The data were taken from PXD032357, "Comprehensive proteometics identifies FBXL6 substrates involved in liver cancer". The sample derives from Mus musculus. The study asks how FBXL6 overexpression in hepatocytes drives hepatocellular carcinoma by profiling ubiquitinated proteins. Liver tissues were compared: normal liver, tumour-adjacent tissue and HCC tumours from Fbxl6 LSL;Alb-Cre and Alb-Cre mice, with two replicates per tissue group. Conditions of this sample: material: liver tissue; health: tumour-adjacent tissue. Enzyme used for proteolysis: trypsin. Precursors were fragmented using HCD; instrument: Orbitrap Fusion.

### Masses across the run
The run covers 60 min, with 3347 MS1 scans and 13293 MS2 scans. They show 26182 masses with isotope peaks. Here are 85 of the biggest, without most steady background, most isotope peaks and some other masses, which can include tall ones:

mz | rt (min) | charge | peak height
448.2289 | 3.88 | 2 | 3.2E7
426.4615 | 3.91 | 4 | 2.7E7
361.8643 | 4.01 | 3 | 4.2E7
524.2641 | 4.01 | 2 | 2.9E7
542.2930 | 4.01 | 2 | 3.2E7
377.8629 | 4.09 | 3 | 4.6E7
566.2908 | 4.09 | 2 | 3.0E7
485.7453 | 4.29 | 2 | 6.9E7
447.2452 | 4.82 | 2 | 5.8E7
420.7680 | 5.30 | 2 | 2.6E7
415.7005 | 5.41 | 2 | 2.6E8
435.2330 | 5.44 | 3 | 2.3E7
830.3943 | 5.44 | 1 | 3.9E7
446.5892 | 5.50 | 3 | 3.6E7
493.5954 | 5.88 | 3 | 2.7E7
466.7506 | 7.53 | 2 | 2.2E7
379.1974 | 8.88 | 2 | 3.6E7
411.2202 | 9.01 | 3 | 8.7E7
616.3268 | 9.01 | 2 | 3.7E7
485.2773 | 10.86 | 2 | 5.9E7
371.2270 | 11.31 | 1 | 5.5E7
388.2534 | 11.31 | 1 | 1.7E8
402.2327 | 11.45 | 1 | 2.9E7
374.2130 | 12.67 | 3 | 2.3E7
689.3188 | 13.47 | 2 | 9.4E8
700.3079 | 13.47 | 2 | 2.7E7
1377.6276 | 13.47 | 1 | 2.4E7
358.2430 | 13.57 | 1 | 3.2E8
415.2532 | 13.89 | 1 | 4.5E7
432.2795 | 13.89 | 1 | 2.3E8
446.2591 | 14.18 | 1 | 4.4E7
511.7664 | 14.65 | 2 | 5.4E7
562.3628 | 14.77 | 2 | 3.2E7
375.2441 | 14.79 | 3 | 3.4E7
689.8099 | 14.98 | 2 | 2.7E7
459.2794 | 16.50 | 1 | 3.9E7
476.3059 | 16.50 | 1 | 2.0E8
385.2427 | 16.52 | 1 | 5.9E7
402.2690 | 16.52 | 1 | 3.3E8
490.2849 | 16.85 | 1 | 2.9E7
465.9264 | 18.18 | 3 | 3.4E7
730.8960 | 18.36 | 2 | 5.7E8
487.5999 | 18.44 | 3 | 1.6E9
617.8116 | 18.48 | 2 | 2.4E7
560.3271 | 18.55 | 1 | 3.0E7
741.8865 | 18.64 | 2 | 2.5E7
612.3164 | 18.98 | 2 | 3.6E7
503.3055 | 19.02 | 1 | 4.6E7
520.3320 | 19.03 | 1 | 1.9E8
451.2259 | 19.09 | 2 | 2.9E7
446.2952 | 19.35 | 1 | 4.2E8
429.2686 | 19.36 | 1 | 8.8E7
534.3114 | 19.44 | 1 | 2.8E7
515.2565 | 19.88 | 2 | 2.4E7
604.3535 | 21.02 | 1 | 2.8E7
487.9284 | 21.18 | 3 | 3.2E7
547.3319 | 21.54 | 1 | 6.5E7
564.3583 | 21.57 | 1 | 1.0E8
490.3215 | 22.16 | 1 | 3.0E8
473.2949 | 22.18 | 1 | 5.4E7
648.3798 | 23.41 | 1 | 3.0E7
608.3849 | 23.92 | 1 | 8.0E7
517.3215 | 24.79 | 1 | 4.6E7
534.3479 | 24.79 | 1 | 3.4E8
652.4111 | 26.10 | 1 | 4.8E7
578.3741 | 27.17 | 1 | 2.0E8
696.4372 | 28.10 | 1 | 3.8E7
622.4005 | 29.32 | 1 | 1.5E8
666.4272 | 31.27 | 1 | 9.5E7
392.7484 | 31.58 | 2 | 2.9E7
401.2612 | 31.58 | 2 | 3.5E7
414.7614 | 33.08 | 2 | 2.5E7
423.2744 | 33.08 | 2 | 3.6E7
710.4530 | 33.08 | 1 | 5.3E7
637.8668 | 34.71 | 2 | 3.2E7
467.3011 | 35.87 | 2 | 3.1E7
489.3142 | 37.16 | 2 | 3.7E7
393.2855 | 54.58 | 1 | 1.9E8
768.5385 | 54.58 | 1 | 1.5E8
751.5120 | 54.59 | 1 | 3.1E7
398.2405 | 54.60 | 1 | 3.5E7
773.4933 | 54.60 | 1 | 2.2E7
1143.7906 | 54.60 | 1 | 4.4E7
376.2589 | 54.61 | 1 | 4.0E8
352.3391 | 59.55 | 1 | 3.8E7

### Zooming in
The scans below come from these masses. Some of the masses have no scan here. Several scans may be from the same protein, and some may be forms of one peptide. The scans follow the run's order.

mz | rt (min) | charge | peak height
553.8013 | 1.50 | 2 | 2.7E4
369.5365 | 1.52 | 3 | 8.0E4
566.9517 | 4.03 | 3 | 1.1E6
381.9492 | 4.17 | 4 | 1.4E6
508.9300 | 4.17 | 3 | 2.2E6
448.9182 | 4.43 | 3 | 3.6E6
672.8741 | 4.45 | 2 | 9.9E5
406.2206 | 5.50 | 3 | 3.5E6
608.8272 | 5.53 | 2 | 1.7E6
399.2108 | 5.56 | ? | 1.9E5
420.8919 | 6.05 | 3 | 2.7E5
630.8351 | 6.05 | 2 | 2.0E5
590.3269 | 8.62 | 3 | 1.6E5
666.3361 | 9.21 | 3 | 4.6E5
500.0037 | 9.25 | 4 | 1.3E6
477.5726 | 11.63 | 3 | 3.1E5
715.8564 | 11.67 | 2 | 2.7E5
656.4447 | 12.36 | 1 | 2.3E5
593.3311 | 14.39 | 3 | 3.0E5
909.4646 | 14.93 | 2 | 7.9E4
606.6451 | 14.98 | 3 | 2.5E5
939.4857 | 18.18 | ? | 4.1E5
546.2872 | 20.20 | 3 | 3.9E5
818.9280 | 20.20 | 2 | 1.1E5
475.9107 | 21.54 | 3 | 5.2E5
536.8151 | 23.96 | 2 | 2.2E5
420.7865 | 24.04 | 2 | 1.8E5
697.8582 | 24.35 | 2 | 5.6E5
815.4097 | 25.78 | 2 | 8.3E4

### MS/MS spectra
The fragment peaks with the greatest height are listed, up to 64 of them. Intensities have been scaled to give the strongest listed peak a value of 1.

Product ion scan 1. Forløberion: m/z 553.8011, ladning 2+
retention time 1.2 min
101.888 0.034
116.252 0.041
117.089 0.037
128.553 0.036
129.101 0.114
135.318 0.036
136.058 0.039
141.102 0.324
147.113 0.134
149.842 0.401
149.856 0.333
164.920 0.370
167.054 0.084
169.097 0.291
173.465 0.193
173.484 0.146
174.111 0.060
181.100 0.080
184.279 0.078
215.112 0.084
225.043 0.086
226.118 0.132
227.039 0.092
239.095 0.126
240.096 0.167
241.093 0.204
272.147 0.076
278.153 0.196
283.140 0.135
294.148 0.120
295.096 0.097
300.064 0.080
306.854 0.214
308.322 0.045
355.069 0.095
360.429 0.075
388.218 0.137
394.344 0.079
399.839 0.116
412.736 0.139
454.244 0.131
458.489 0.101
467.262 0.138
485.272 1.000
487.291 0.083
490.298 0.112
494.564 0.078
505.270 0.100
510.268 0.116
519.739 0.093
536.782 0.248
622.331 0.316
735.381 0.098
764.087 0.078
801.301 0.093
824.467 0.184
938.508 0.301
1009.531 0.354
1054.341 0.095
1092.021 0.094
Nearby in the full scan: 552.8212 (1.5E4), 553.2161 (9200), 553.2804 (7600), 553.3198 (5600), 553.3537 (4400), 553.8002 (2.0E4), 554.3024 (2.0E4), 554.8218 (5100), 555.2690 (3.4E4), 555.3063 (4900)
Best hit: PAGGPK[GG]PPSGK (99%)
Annotated peaks: 147.11: y1 | 388.22: y4 | 485.27: y5 | 824.47: y7 | 412.74: y7 2+ | 938.51: y9 | 1009.53: y10 | 505.27: y10 2+ | 169.10: b2 | 226.12: b3 | 283.14: b4 | 622.33: b6 | 129.10: y1-H2O | 467.26: y5-H2O | 141.10: a2 | 454.24: internal-GGPK[GG]

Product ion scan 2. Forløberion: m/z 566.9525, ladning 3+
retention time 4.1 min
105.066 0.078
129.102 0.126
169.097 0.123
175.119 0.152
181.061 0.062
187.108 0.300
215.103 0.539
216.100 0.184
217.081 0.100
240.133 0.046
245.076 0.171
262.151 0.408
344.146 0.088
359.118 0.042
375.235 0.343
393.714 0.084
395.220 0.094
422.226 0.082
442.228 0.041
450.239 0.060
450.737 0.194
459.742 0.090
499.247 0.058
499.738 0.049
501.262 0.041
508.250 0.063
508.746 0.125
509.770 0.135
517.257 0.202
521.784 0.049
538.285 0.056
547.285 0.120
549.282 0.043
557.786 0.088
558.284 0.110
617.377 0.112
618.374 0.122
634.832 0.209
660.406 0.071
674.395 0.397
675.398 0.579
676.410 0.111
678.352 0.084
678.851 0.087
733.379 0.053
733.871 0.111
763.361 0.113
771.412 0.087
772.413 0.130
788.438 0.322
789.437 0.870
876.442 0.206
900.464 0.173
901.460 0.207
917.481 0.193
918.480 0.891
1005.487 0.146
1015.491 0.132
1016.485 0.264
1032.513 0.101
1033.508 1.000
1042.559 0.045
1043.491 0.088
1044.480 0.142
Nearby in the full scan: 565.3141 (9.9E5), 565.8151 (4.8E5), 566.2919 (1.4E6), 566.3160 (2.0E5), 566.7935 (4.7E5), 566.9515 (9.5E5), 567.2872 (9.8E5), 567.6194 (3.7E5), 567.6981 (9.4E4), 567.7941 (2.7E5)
Best hit: SQQSPEGTSHGLTK[GG]K (80%); alternatively SQQSPEGTSHGLTKK[GG] (10%)
The peaks do not settle the modification site.
Annotated peaks, taking the likeliest candidate: 660.41: y5 | 1042.56: y9 | 521.78: y9 2+ | 634.83: y11 2+ | 678.35: y12 2+ | 216.10: b2 | 129.10: y1-H2O | 733.38: y13-H2O 2+ | 733.87: y13-NH3 2+ | 678.85: y12 2+ isotope

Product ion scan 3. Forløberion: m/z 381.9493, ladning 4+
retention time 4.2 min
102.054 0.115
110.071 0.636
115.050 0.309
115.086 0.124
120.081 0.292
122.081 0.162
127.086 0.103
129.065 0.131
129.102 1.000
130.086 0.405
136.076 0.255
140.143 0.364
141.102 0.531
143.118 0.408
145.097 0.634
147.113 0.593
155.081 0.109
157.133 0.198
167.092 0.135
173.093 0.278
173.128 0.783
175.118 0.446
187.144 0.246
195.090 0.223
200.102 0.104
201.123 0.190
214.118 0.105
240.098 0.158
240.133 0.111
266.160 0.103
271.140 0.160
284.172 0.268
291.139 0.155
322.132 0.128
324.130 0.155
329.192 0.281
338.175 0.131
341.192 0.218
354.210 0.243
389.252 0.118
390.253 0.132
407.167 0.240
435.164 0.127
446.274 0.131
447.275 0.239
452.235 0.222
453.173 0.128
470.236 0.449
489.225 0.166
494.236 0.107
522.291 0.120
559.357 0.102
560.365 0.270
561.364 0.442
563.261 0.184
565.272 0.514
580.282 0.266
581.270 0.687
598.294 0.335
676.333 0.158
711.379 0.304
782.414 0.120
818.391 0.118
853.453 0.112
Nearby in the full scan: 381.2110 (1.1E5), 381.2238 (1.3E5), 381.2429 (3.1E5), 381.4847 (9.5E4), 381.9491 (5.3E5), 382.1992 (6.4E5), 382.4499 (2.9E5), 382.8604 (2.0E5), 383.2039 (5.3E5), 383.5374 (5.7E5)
Best hit: TAK[GG]EQAALQEGHK (99%)
Annotated peaks: 147.11: y1 | 284.17: y2 | 341.19: y3 | 470.24: y4 | 598.29: y5 | 200.10: y5 3+ | 711.38: y6 | 782.41: y7 | 853.45: y8 | 173.09: b2 | 129.10: y1-H2O | 130.09: y1-NH3 | 266.16: y2-H2O | 580.28: y5-H2O | 581.27: y5-NH3 | 291.14: y5-NH3 2+ | 155.08: b2-H2O | 145.10: a2 | 271.14: internal-QAA | 324.13: internal-EGH | 102.05: E immonium | 110.07: H immonium

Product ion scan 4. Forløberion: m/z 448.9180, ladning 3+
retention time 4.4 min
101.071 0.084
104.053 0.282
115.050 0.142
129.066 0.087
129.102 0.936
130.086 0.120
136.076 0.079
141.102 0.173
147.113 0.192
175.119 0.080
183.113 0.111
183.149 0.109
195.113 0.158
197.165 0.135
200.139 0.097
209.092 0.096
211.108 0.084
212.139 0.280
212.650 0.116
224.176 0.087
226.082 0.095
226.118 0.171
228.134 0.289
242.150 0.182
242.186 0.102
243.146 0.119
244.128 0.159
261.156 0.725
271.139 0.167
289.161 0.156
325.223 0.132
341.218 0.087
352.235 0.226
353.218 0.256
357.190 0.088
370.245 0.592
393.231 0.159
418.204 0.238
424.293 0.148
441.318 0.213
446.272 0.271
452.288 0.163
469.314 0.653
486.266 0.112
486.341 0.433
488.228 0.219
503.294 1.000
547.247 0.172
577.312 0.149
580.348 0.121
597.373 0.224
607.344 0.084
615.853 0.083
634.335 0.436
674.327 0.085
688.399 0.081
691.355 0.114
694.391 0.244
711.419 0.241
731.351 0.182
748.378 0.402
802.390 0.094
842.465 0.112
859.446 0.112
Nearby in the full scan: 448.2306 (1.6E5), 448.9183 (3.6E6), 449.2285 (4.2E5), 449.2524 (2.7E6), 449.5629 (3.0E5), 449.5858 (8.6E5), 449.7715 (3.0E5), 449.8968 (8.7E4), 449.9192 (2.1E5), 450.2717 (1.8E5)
Best hit: KIQVQNMK[GG]NK (99%)
Annotated peaks: 147.11: y1 | 261.16: y2 | 503.29: y3 | 634.34: y4 | 748.38: y5 | 242.19: b2 | 370.25: b3 | 469.31: b4 | 597.37: b5 | 711.42: b6 | 129.10: y1-H2O | 130.09: y1-NH3 | 243.15: y2-H2O | 244.13: y2-NH3 | 486.27: y3-NH3 | 731.35: y5-NH3 | 224.18: b2-H2O | 352.24: b3-H2O | 353.22: b3-NH3 | 452.29: b4-NH3 | 580.35: b5-NH3 | 694.39: b6-NH3 | 441.32: a4 | 200.14: internal-QV-CO | 228.13: internal-QV | 242.15: internal-IQ | 341.22: internal-IQV | 357.19: internal-K[GG]N | 488.23: internal-NMK[GG] | 101.07: Q immonium | 104.05: M immonium

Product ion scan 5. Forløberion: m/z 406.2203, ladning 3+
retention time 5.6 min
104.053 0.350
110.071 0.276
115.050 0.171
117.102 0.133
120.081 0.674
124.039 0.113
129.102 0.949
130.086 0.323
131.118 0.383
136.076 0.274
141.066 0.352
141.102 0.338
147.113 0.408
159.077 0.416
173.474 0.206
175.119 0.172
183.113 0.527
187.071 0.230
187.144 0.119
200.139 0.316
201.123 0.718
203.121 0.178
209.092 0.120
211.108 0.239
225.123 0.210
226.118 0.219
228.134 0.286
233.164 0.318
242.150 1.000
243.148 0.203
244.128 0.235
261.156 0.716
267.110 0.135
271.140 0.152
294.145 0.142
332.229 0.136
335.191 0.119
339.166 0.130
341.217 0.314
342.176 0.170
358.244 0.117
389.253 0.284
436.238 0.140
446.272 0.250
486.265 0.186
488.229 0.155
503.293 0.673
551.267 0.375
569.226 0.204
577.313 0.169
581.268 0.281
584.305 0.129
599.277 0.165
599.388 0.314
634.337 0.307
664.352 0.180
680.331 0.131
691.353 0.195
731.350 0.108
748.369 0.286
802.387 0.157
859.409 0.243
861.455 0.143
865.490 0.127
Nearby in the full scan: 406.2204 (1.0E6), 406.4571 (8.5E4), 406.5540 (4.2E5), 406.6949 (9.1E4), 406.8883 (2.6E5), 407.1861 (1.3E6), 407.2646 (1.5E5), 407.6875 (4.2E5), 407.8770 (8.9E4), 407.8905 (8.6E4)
Relative to scan 4, the neutral mass is about 128.09 Da lighter. Recurring here: that scan's y1, y2, y3, y4 and y5. Shifted by that mass: scan 4's b3 to 242.15 (b2 here), b4 to 341.22 (b3 here).
Best hit: IQVQNMK[GG]NK (99%)
Annotated peaks: 147.11: y1 | 261.16: y2 | 503.29: y3 | 634.34: y4 | 748.37: y5 | 242.15: b2 | 341.22: b3 | 129.10: y1-H2O | 130.09: y1-NH3 | 244.13: y2-NH3 | 486.27: y3-NH3 | 731.35: y5-NH3 | 859.41: y6-NH3 | 225.12: b2-NH3 | 342.18: internal-VQN | 488.23: internal-NMK[GG] | 104.05: M immonium

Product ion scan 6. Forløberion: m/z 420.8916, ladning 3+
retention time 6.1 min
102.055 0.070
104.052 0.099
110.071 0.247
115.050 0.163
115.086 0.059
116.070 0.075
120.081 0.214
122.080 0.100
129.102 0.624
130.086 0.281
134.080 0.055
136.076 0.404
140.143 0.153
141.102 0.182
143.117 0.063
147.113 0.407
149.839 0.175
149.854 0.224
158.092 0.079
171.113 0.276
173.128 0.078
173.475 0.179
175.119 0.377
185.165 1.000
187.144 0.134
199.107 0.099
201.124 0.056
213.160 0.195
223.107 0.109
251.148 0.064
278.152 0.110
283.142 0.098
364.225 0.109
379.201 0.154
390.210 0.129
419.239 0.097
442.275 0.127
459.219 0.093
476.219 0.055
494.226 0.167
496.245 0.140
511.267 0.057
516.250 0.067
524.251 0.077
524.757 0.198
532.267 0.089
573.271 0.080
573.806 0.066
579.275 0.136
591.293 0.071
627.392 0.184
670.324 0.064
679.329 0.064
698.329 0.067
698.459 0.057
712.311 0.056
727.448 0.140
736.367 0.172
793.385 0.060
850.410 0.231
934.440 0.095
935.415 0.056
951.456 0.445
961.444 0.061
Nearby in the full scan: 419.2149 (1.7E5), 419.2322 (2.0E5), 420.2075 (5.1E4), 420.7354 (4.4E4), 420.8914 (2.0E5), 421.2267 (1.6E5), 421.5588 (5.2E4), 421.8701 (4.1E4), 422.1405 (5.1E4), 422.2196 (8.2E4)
Best hit: LVPTNK[GG]DTMK (99%)
Annotated peaks: 147.11: y1 | 278.15: y2 | 379.20: y3 | 494.23: y4 | 736.37: y5 | 850.41: y6 | 951.46: y7 | 524.76: y8 2+ | 213.16: b2 | 129.10: y1-H2O | 130.09: y1-NH3 | 476.22: y4-H2O | 516.25: y8-NH3 2+ | 185.17: a2 | 459.22: internal-K[GG]DT | 104.05: M immonium

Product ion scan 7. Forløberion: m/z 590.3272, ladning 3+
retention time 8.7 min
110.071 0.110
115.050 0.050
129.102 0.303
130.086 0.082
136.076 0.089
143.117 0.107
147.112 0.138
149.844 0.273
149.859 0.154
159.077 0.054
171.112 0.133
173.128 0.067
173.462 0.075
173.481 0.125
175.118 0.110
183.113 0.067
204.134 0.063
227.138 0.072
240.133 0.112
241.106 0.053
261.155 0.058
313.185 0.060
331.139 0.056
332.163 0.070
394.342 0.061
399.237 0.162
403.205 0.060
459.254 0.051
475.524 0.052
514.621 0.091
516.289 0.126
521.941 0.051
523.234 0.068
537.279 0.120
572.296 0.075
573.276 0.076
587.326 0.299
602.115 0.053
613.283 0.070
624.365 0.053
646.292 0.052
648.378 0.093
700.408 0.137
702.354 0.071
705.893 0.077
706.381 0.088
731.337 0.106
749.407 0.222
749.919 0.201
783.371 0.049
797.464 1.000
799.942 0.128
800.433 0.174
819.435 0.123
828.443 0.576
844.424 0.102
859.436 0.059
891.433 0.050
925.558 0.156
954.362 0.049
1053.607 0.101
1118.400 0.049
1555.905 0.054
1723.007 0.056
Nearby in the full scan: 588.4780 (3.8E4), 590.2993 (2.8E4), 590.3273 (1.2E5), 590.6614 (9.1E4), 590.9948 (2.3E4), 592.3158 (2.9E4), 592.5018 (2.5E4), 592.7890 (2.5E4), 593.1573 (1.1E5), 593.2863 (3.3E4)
Best hit: LGTSDK[GG]QKPLALNNR (99%)
Annotated peaks: 175.12: y1 | 403.21: y3 | 516.29: y4 | 587.33: y5 | 700.41: y6 | 797.46: y7 | 399.24: y7 2+ | 925.56: y8 | 1053.61: y9 | 648.38: y10 2+ | 705.89: y11 2+ | 749.41: y12 2+ | 799.94: y13 2+ | 828.44: y14 2+ | 171.11: b2 | 844.42: b7 | 819.44: y14-H2O 2+ | 143.12: a2 | 159.08: internal-GT

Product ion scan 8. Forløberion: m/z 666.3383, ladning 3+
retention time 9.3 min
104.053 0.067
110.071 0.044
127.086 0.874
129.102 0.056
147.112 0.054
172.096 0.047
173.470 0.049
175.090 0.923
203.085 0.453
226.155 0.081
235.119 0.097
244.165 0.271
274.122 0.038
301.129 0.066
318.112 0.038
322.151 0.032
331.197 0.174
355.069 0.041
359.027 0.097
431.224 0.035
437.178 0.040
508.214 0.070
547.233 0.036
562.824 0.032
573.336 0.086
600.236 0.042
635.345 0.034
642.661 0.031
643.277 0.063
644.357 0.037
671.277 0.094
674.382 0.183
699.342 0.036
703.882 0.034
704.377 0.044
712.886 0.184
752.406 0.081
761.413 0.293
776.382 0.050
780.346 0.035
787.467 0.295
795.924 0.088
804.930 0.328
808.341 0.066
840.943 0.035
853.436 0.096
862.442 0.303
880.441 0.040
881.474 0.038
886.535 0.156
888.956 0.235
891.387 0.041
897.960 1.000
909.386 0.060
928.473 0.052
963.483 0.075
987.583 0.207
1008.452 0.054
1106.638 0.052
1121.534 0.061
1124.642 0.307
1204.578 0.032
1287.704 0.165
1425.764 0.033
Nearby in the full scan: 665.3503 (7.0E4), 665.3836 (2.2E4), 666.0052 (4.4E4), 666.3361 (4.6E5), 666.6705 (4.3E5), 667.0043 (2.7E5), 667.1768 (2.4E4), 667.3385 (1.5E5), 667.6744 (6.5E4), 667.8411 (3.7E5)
Best hit: AMADSPHYHTVLTK[GG]SPK (90%)
Annotated peaks: 147.11: y1 | 244.17: y2 | 331.20: y3 | 573.34: y4 | 674.38: y5 | 787.47: y6 | 886.54: y7 | 987.58: y8 | 1124.64: y9 | 562.82: y9 2+ | 1287.70: y10 | 644.36: y10 2+ | 712.89: y11 2+ | 761.41: y12 2+ | 804.93: y13 2+ | 862.44: y14 2+ | 897.96: y15 2+ | 963.48: y16 2+ | 203.09: b2 | 274.12: b3 | 437.18: b8 2+ | 129.10: y1-H2O | 226.16: y2-H2O | 1106.64: y9-H2O | 635.35: y10-H2O 2+ | 703.88: y11-H2O 2+ | 704.38: y11-NH3 2+ | 752.41: y12-H2O 2+ | 795.92: y13-H2O 2+ | 853.44: y14-H2O 2+ | 888.96: y15-H2O 2+ | 547.23: b10-H2O 2+ | 175.09: a2 | 235.12: internal-PH | 301.13: internal-HY | 318.11: internal-MAD | 322.15: internal-SPH | 431.22: internal-TK[GG]S | 104.05: M immonium | 110.07: H immonium

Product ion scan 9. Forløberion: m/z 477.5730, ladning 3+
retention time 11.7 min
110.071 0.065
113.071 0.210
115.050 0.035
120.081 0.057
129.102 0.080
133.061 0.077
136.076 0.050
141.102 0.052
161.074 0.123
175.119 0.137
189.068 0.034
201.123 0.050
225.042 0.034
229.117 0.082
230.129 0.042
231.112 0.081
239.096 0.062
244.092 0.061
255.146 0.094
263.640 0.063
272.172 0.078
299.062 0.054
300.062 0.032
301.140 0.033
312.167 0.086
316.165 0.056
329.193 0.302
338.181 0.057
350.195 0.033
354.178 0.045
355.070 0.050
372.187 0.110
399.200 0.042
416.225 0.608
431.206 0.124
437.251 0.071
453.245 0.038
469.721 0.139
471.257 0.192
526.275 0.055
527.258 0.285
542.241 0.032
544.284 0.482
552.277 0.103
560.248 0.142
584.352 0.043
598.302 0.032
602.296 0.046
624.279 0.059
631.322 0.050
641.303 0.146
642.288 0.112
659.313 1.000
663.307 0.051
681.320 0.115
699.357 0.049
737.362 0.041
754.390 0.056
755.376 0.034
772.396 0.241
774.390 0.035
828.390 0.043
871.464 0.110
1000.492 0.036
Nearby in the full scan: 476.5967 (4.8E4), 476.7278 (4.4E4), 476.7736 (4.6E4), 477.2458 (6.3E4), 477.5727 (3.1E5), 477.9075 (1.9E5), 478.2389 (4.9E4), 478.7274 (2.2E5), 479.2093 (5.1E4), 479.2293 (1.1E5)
Best hit: GMK[GG]EVLDQSGPR (99%)
Annotated peaks: 175.12: y1 | 272.17: y2 | 329.19: y3 | 416.23: y4 | 544.28: y5 | 871.46: y8 | 1000.49: y9 | 189.07: b2 | 431.21: b3 | 560.25: b4 | 659.31: b5 | 772.40: b6 | 255.15: y2-NH3 | 312.17: y3-NH3 | 399.20: y4-NH3 | 526.28: y5-H2O | 527.26: y5-NH3 | 263.64: y5-H2O 2+ | 542.24: b4-H2O | 641.30: b5-H2O | 642.29: b5-NH3 | 754.39: b6-H2O | 755.38: b6-NH3 | 161.07: a2 | 631.32: a5 | 201.12: internal-EV-CO | 229.12: internal-EV | 244.09: internal-DQ | 354.18: internal-K[GG]E-H2O | 372.19: internal-K[GG]E | 453.25: internal-K[GG]EV-H2O | 471.26: internal-K[GG]EV | 602.30: internal-MK[GG]EV

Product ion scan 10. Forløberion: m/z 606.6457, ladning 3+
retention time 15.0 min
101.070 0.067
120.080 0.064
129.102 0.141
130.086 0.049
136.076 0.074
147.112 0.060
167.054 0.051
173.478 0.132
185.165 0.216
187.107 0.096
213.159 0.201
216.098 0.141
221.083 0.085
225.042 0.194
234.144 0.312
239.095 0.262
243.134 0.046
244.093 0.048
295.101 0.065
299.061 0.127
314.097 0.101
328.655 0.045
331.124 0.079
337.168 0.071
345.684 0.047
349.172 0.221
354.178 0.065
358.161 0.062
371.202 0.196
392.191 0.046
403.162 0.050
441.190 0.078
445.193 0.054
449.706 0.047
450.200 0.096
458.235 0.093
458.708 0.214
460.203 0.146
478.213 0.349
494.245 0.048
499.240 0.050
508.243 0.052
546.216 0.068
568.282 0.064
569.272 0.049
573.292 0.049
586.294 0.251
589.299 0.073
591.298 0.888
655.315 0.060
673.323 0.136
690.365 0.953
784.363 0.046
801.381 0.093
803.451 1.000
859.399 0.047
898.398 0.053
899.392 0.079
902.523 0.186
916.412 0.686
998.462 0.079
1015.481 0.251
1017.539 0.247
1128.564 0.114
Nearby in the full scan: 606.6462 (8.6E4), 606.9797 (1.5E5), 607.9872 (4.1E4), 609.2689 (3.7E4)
Best hit: K[GG]QSQSQDVLVLEDSK (99%)
Annotated peaks: 147.11: y1 | 234.14: y2 | 349.17: y3 | 478.21: y4 | 591.30: y5 | 690.37: y6 | 345.68: y6 2+ | 803.45: y7 | 902.52: y8 | 1017.54: y9 | 371.20: b2 | 458.24: b3 | 586.29: b4 | 673.32: b5 | 337.17: b5 2+ | 801.38: b6 | 916.41: b7 | 458.71: b7 2+ | 1015.48: b8 | 508.24: b8 2+ | 1128.56: b9 | 129.10: y1-H2O | 130.09: y1-NH3 | 460.20: y4-H2O | 573.29: y5-H2O | 354.18: b2-NH3 | 568.28: b4-H2O | 569.27: b4-NH3 | 655.32: b5-H2O | 328.66: b5-NH3 2+ | 784.36: b6-NH3 | 392.19: b6-H2O 2+ | 898.40: b7-H2O | 899.39: b7-NH3 | 449.71: b7-H2O 2+ | 450.20: b7-NH3 2+ | 998.46: b8-NH3 | 499.24: b8-H2O 2+ | 185.17: internal-VL-CO | 213.16: internal-VL | 216.10: internal-QS | 243.13: internal-LE | 244.09: internal-QD | 331.12: internal-SQD | 358.16: internal-LED | 445.19: internal-LEDS | 101.07: Q immonium

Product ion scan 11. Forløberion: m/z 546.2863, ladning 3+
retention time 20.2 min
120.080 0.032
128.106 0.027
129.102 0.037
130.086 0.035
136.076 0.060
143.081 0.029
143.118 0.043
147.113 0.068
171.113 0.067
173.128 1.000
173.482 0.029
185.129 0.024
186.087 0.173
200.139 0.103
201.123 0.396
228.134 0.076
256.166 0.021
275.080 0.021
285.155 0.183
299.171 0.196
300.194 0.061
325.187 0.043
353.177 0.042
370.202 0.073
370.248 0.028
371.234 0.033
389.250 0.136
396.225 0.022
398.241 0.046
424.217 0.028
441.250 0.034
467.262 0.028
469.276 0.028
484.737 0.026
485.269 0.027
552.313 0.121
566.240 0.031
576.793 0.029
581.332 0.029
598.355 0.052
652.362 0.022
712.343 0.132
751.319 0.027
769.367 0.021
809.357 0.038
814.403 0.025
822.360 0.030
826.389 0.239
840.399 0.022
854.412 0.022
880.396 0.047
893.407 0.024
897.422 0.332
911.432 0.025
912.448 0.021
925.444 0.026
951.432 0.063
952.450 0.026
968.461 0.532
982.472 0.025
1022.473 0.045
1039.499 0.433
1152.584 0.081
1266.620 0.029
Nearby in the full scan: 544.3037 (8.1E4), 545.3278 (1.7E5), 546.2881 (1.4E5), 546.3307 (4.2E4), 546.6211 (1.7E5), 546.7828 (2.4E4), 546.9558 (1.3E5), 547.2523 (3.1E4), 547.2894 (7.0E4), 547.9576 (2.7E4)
Best hit: SLVANLAAANC[Carbamidomethyl]YK[GG]K (99%)
Annotated peaks: 147.11: y1 | 389.25: y2 | 552.31: y3 | 712.34: y4 | 826.39: y5 | 897.42: y6 | 968.46: y7 | 484.74: y7 2+ | 1039.50: y8 | 1152.58: y9 | 576.79: y9 2+ | 1266.62: y10 | 201.12: b2 | 300.19: b3 | 485.27: b5 | 598.36: b6 | 129.10: y1-H2O | 130.09: y1-NH3 | 809.36: y5-NH3 | 880.40: y6-NH3 | 951.43: y7-NH3 | 1022.47: y8-NH3 | 467.26: b5-H2O | 581.33: b6-NH3 | 652.36: b7-NH3 | 173.13: a2 | 143.08: internal-AA | 143.12: internal-VA-CO | 171.11: internal-VA | 185.13: internal-LA | 186.09: internal-AN | 200.14: internal-NL-CO | 228.13: internal-NL | 256.17: internal-LAA | 275.08: internal-NC[Carbamidomethyl] | 285.16: internal-VAN | 299.17: internal-ANL | 398.24: internal-LVAN | 566.24: internal-C[Carbamidomethyl]YK[GG] | 136.08: Y immonium

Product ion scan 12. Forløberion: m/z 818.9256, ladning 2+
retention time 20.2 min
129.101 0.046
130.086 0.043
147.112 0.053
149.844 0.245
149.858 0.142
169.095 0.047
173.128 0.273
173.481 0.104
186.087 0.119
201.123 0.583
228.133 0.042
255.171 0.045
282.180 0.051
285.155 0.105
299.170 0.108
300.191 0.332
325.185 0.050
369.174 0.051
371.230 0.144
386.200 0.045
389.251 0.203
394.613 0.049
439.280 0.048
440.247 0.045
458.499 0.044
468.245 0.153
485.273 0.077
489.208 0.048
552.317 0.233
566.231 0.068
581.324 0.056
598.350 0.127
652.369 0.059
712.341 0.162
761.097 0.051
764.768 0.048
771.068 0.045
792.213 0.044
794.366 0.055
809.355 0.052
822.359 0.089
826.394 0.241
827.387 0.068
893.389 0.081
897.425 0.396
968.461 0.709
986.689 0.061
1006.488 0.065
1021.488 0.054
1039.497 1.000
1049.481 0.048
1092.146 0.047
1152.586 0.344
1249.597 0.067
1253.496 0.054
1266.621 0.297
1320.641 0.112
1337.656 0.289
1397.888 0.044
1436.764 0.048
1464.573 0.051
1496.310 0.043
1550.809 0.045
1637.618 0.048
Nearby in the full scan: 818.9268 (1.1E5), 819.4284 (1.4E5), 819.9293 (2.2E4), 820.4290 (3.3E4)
Same neutral mass as scan 11, in a different charge state and at about the same time. Shared peaks include scan 11's y3, y4, y5, y6, y7, y8, y9 and y10.
Best hit: SLVANLAAANC[Carbamidomethyl]YK[GG]K (99%)
Annotated peaks: 147.11: y1 | 389.25: y2 | 552.32: y3 | 712.34: y4 | 826.39: y5 | 897.43: y6 | 968.46: y7 | 1039.50: y8 | 1152.59: y9 | 1266.62: y10 | 1337.66: y11 | 201.12: b2 | 300.19: b3 | 371.23: b4 | 485.27: b5 | 598.35: b6 | 129.10: y1-H2O | 130.09: y1-NH3 | 809.36: y5-NH3 | 1249.60: y10-NH3 | 1320.64: y11-NH3 | 282.18: b3-H2O | 468.25: b5-NH3 | 581.32: b6-NH3 | 652.37: b7-NH3 | 173.13: a2 | 186.09: internal-AN | 228.13: internal-NL | 285.16: internal-VAN | 299.17: internal-ANL

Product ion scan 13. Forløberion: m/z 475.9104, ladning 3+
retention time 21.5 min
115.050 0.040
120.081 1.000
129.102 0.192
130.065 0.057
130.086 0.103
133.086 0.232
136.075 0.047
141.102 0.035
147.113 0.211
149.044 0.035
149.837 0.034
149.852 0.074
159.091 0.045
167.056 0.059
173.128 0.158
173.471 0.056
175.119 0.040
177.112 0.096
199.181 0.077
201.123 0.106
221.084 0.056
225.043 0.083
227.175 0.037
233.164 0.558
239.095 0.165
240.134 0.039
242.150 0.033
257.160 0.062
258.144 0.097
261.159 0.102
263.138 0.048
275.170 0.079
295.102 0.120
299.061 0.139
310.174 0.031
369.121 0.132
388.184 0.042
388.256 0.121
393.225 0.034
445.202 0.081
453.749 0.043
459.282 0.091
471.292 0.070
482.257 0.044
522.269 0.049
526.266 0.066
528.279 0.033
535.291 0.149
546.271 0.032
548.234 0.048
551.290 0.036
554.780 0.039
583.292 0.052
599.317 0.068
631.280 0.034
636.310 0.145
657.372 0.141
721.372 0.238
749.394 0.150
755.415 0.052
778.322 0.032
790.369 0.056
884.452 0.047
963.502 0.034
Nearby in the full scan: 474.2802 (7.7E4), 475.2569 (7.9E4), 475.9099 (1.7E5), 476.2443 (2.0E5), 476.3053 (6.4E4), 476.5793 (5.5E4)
Best hit: FLSDK[GG]WM[Oxidation]LQK (99%)
Annotated peaks: 147.11: y1 | 275.17: y2 | 388.26: y3 | 535.29: y4 | 721.37: y5 | 963.50: y6 | 482.26: y6 2+ | 583.29: y8 2+ | 261.16: b2 | 129.10: y1-H2O | 130.09: y1-NH3 | 257.16: y2-H2O | 258.14: y2-NH3 | 471.29: y4-CH4SO | 657.37: y5-CH4SO | 551.29: y8-CH4SO 2+ | 445.20: b4-H2O | 233.16: a2 | 173.13: internal-LS-CO | 201.12: internal-LS | 242.15: internal-LQ | 631.28: internal-SDK[GG]W | 120.08: F immonium | 159.09: W immonium

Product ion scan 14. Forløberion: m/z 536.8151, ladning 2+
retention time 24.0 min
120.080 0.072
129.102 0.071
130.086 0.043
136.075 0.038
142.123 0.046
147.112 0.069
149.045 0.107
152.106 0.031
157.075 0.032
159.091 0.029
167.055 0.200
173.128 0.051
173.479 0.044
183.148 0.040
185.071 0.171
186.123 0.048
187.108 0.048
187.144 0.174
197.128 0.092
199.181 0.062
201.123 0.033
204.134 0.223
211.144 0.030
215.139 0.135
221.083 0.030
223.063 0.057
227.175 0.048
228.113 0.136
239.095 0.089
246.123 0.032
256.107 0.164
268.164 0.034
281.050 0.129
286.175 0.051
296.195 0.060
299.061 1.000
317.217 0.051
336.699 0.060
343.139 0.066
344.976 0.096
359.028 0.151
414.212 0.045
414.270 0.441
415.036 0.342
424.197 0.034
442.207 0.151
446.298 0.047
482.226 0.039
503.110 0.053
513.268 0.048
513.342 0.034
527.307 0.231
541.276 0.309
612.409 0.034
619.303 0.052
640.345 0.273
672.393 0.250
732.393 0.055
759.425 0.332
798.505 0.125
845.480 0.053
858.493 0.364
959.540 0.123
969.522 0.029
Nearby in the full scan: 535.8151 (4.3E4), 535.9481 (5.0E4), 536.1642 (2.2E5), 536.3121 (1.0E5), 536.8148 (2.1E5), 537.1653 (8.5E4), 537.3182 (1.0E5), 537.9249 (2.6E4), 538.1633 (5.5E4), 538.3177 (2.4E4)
Best hit: LTVSPESVLK (99%)
Annotated peaks: 147.11: y1 | 446.30: y4 | 672.39: y6 | 336.70: y6 2+ | 759.43: y7 | 858.49: y8 | 959.54: y9 | 215.14: b2 | 129.10: y1-H2O | 130.09: y1-NH3 | 197.13: b2-H2O | 296.20: b3-H2O | 187.14: a2

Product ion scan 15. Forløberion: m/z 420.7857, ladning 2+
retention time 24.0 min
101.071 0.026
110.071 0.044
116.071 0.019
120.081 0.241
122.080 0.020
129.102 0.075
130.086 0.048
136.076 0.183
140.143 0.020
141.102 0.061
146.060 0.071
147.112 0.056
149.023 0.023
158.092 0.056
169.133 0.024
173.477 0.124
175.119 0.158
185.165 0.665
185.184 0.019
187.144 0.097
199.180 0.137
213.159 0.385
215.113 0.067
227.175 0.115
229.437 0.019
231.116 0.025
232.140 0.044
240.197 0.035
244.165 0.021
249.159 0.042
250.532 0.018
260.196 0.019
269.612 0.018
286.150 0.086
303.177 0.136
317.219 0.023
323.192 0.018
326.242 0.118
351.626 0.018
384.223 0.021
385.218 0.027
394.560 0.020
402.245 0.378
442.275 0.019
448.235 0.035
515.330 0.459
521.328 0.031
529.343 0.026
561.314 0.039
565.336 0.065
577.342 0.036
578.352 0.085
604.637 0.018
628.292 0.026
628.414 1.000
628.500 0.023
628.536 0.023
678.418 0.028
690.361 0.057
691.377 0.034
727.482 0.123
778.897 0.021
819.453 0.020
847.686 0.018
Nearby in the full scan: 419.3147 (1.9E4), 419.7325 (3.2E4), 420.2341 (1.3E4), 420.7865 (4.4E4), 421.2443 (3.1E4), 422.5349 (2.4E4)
Best hit: LVLLVAGR (99%)
Annotated peaks: 175.12: y1 | 232.14: y2 | 303.18: y3 | 402.25: y4 | 515.33: y5 | 628.41: y6 | 727.48: y7 | 213.16: b2 | 326.24: b3 | 158.09: y1-NH3 | 215.11: y2-NH3 | 286.15: y3-NH3 | 385.22: y4-NH3 | 185.17: a2 | 199.18: internal-LL-CO | 227.18: internal-LL

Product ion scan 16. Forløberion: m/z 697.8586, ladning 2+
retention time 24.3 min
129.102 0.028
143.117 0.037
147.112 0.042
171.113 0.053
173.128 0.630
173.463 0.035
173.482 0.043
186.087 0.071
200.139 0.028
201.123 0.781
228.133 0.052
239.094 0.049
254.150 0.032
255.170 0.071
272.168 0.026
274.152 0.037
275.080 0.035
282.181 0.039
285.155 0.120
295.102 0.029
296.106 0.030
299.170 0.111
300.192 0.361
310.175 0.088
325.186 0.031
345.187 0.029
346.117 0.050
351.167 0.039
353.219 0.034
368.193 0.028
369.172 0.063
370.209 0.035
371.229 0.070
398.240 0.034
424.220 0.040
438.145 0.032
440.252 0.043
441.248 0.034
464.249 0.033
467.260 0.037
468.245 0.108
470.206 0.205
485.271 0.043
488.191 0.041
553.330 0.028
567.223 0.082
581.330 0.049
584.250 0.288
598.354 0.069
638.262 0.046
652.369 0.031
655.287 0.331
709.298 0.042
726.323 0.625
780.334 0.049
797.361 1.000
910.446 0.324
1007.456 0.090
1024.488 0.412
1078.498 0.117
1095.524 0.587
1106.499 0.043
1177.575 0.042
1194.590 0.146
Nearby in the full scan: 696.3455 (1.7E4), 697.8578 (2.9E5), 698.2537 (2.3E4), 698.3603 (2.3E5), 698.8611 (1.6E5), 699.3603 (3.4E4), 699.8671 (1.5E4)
Against scan 12, this peptide measures about 242.13 Da lighter. Shared peaks include that scan's b2, b3, b4, b5, b6 and y1. Shifted by that mass: scan 12's y3 to 310.18 (y2 here), y4 to 470.21 (y3 here), y5 to 584.25 (y4 here), y6 to 655.29 (y5 here), y7 to 726.32 (y6 here).
Best hit: SLVANLAAANC[Carbamidomethyl]YK (99%)
Annotated peaks: 147.11: y1 | 310.18: y2 | 470.21: y3 | 584.25: y4 | 655.29: y5 | 726.32: y6 | 797.36: y7 | 910.45: y8 | 1024.49: y9 | 1095.52: y10 | 1194.59: y11 | 201.12: b2 | 300.19: b3 | 371.23: b4 | 485.27: b5 | 598.35: b6 | 129.10: y1-H2O | 567.22: y4-NH3 | 638.26: y5-NH3 | 709.30: y6-NH3 | 780.33: y7-NH3 | 1007.46: y9-NH3 | 1078.50: y10-NH3 | 1177.58: y11-NH3 | 282.18: b3-H2O | 353.22: b4-H2O | 467.26: b5-H2O | 468.25: b5-NH3 | 581.33: b6-NH3 | 652.37: b7-NH3 | 173.13: a2 | 143.12: internal-VA-CO | 171.11: internal-VA | 186.09: internal-AN | 200.14: internal-NL-CO | 228.13: internal-NL | 275.08: internal-NC[Carbamidomethyl] | 285.16: internal-VAN | 299.17: internal-ANL | 346.12: internal-ANC[Carbamidomethyl] | 370.21: internal-ANLA | 398.24: internal-LVAN | 438.15: internal-NC[Carbamidomethyl]Y

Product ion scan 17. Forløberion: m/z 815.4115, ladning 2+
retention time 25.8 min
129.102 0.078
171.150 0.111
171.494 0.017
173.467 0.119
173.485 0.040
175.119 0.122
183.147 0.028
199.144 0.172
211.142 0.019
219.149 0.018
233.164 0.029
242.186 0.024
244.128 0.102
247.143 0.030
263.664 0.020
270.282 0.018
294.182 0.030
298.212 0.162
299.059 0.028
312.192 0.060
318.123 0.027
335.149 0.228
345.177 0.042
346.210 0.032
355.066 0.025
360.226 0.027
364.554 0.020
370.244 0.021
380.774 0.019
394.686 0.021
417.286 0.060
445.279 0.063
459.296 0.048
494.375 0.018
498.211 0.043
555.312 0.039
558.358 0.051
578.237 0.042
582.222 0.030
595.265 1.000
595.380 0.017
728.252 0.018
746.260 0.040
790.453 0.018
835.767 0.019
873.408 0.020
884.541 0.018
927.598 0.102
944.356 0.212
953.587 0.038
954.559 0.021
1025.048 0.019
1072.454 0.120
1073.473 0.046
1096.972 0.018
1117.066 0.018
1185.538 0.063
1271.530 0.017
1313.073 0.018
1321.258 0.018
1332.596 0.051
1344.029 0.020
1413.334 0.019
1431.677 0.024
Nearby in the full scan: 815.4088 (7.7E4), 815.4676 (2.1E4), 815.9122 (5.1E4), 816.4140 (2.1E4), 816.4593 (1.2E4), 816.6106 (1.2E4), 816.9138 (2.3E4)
Best hit: VVVFIKPTC[Trioxidation]PYC[Carbamidomethyl]R (90%)
Annotated peaks: 175.12: y1 | 335.15: y2 | 498.21: y3 | 595.27: y4 | 746.26: y5 | 944.36: y7 | 1072.45: y8 | 1185.54: y9 | 1332.60: y10 | 1431.68: y11 | 199.14: b2 | 298.21: b3 | 445.28: b4 | 558.36: b5 | 318.12: y2-NH3 | 578.24: y4-NH3 | 171.15: a2 | 417.29: a4 | 219.15: internal-VF-CO | 242.19: internal-IK | 247.14: internal-VF | 346.21: internal-VVF | 360.23: internal-VFI | 459.30: internal-VVFI

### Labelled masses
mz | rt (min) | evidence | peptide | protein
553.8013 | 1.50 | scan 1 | PAGGPK[GG]PPSGK | Cct8
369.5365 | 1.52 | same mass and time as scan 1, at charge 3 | PAGGPK[GG]PPSGK | Cct8
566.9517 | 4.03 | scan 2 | SQQSPEGTSHGLTK[GG]K (site uncertain) | Abcc2
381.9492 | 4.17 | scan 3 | TAK[GG]EQAALQEGHK | Slc43a2
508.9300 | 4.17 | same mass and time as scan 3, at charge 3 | TAK[GG]EQAALQEGHK | Slc43a2
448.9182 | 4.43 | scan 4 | KIQVQNMK[GG]NK | Abcc2
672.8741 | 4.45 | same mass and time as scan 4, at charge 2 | KIQVQNMK[GG]NK | Abcc2
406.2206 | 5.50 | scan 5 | IQVQNMK[GG]NK | Abcc2
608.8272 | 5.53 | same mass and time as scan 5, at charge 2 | IQVQNMK[GG]NK | Abcc2
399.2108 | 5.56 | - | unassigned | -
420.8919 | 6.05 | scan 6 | LVPTNK[GG]DTMK | Apol7a
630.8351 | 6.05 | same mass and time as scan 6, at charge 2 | LVPTNK[GG]DTMK | Apol7a
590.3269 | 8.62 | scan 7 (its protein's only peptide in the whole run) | LGTSDK[GG]QKPLALNNR | Stra6l (rests on one peptide)
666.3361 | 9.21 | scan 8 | AMADSPHYHTVLTK[GG]SPK | Cbs
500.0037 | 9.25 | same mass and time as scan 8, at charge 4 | AMADSPHYHTVLTK[GG]SPK | Cbs
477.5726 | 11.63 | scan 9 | GMK[GG]EVLDQSGPR | Apol7a
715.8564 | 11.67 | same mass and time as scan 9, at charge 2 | GMK[GG]EVLDQSGPR | Apol7a
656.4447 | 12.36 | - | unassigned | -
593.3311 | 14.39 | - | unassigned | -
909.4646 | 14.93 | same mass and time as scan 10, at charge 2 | K[GG]QSQSQDVLVLEDSK | Abcc2
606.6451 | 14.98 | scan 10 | K[GG]QSQSQDVLVLEDSK | Abcc2
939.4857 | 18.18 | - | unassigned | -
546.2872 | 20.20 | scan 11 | SLVANLAAANC[Carbamidomethyl]YK[GG]K | Adk
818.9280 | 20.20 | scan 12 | SLVANLAAANC[Carbamidomethyl]YK[GG]K | Adk
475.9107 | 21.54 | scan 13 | FLSDK[GG]WM[Oxidation]LQK | Cbs
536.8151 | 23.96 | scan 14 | LTVSPESVLK | Adk
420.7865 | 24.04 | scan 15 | LVLLVAGR | Col6a3
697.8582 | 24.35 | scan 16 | SLVANLAAANC[Carbamidomethyl]YK | Adk
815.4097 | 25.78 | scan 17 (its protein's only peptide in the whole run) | VVVFIKPTC[Trioxidation]PYC[Carbamidomethyl]R | Glrx (rests on one peptide)

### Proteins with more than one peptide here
- Scans 2, 4, 5 and 10: 4 peptides of ATP-binding cassette sub-family C member 2 (Abcc2, Q8VI47). These scans cover residues 263-291 and 484-493 of its 1543 residues.
- Scans 6 and 9: 2 peptides of Apolipoprotein L 7a (Apol7a, B2RT54). These scans cover residues 269-290 of its 418 residues.
- Scans 8 and 13: 2 peptides of Cystathionine beta-synthase (Cbs, Q91WT9). These scans cover residues 56-72 and 382-391 of its 561 residues.
- Scans 11, 12, 14 and 16: 3 peptides of Adenosine kinase (Adk, P55264). These scans cover residues 149-162 and 188-197 of its 361 residues.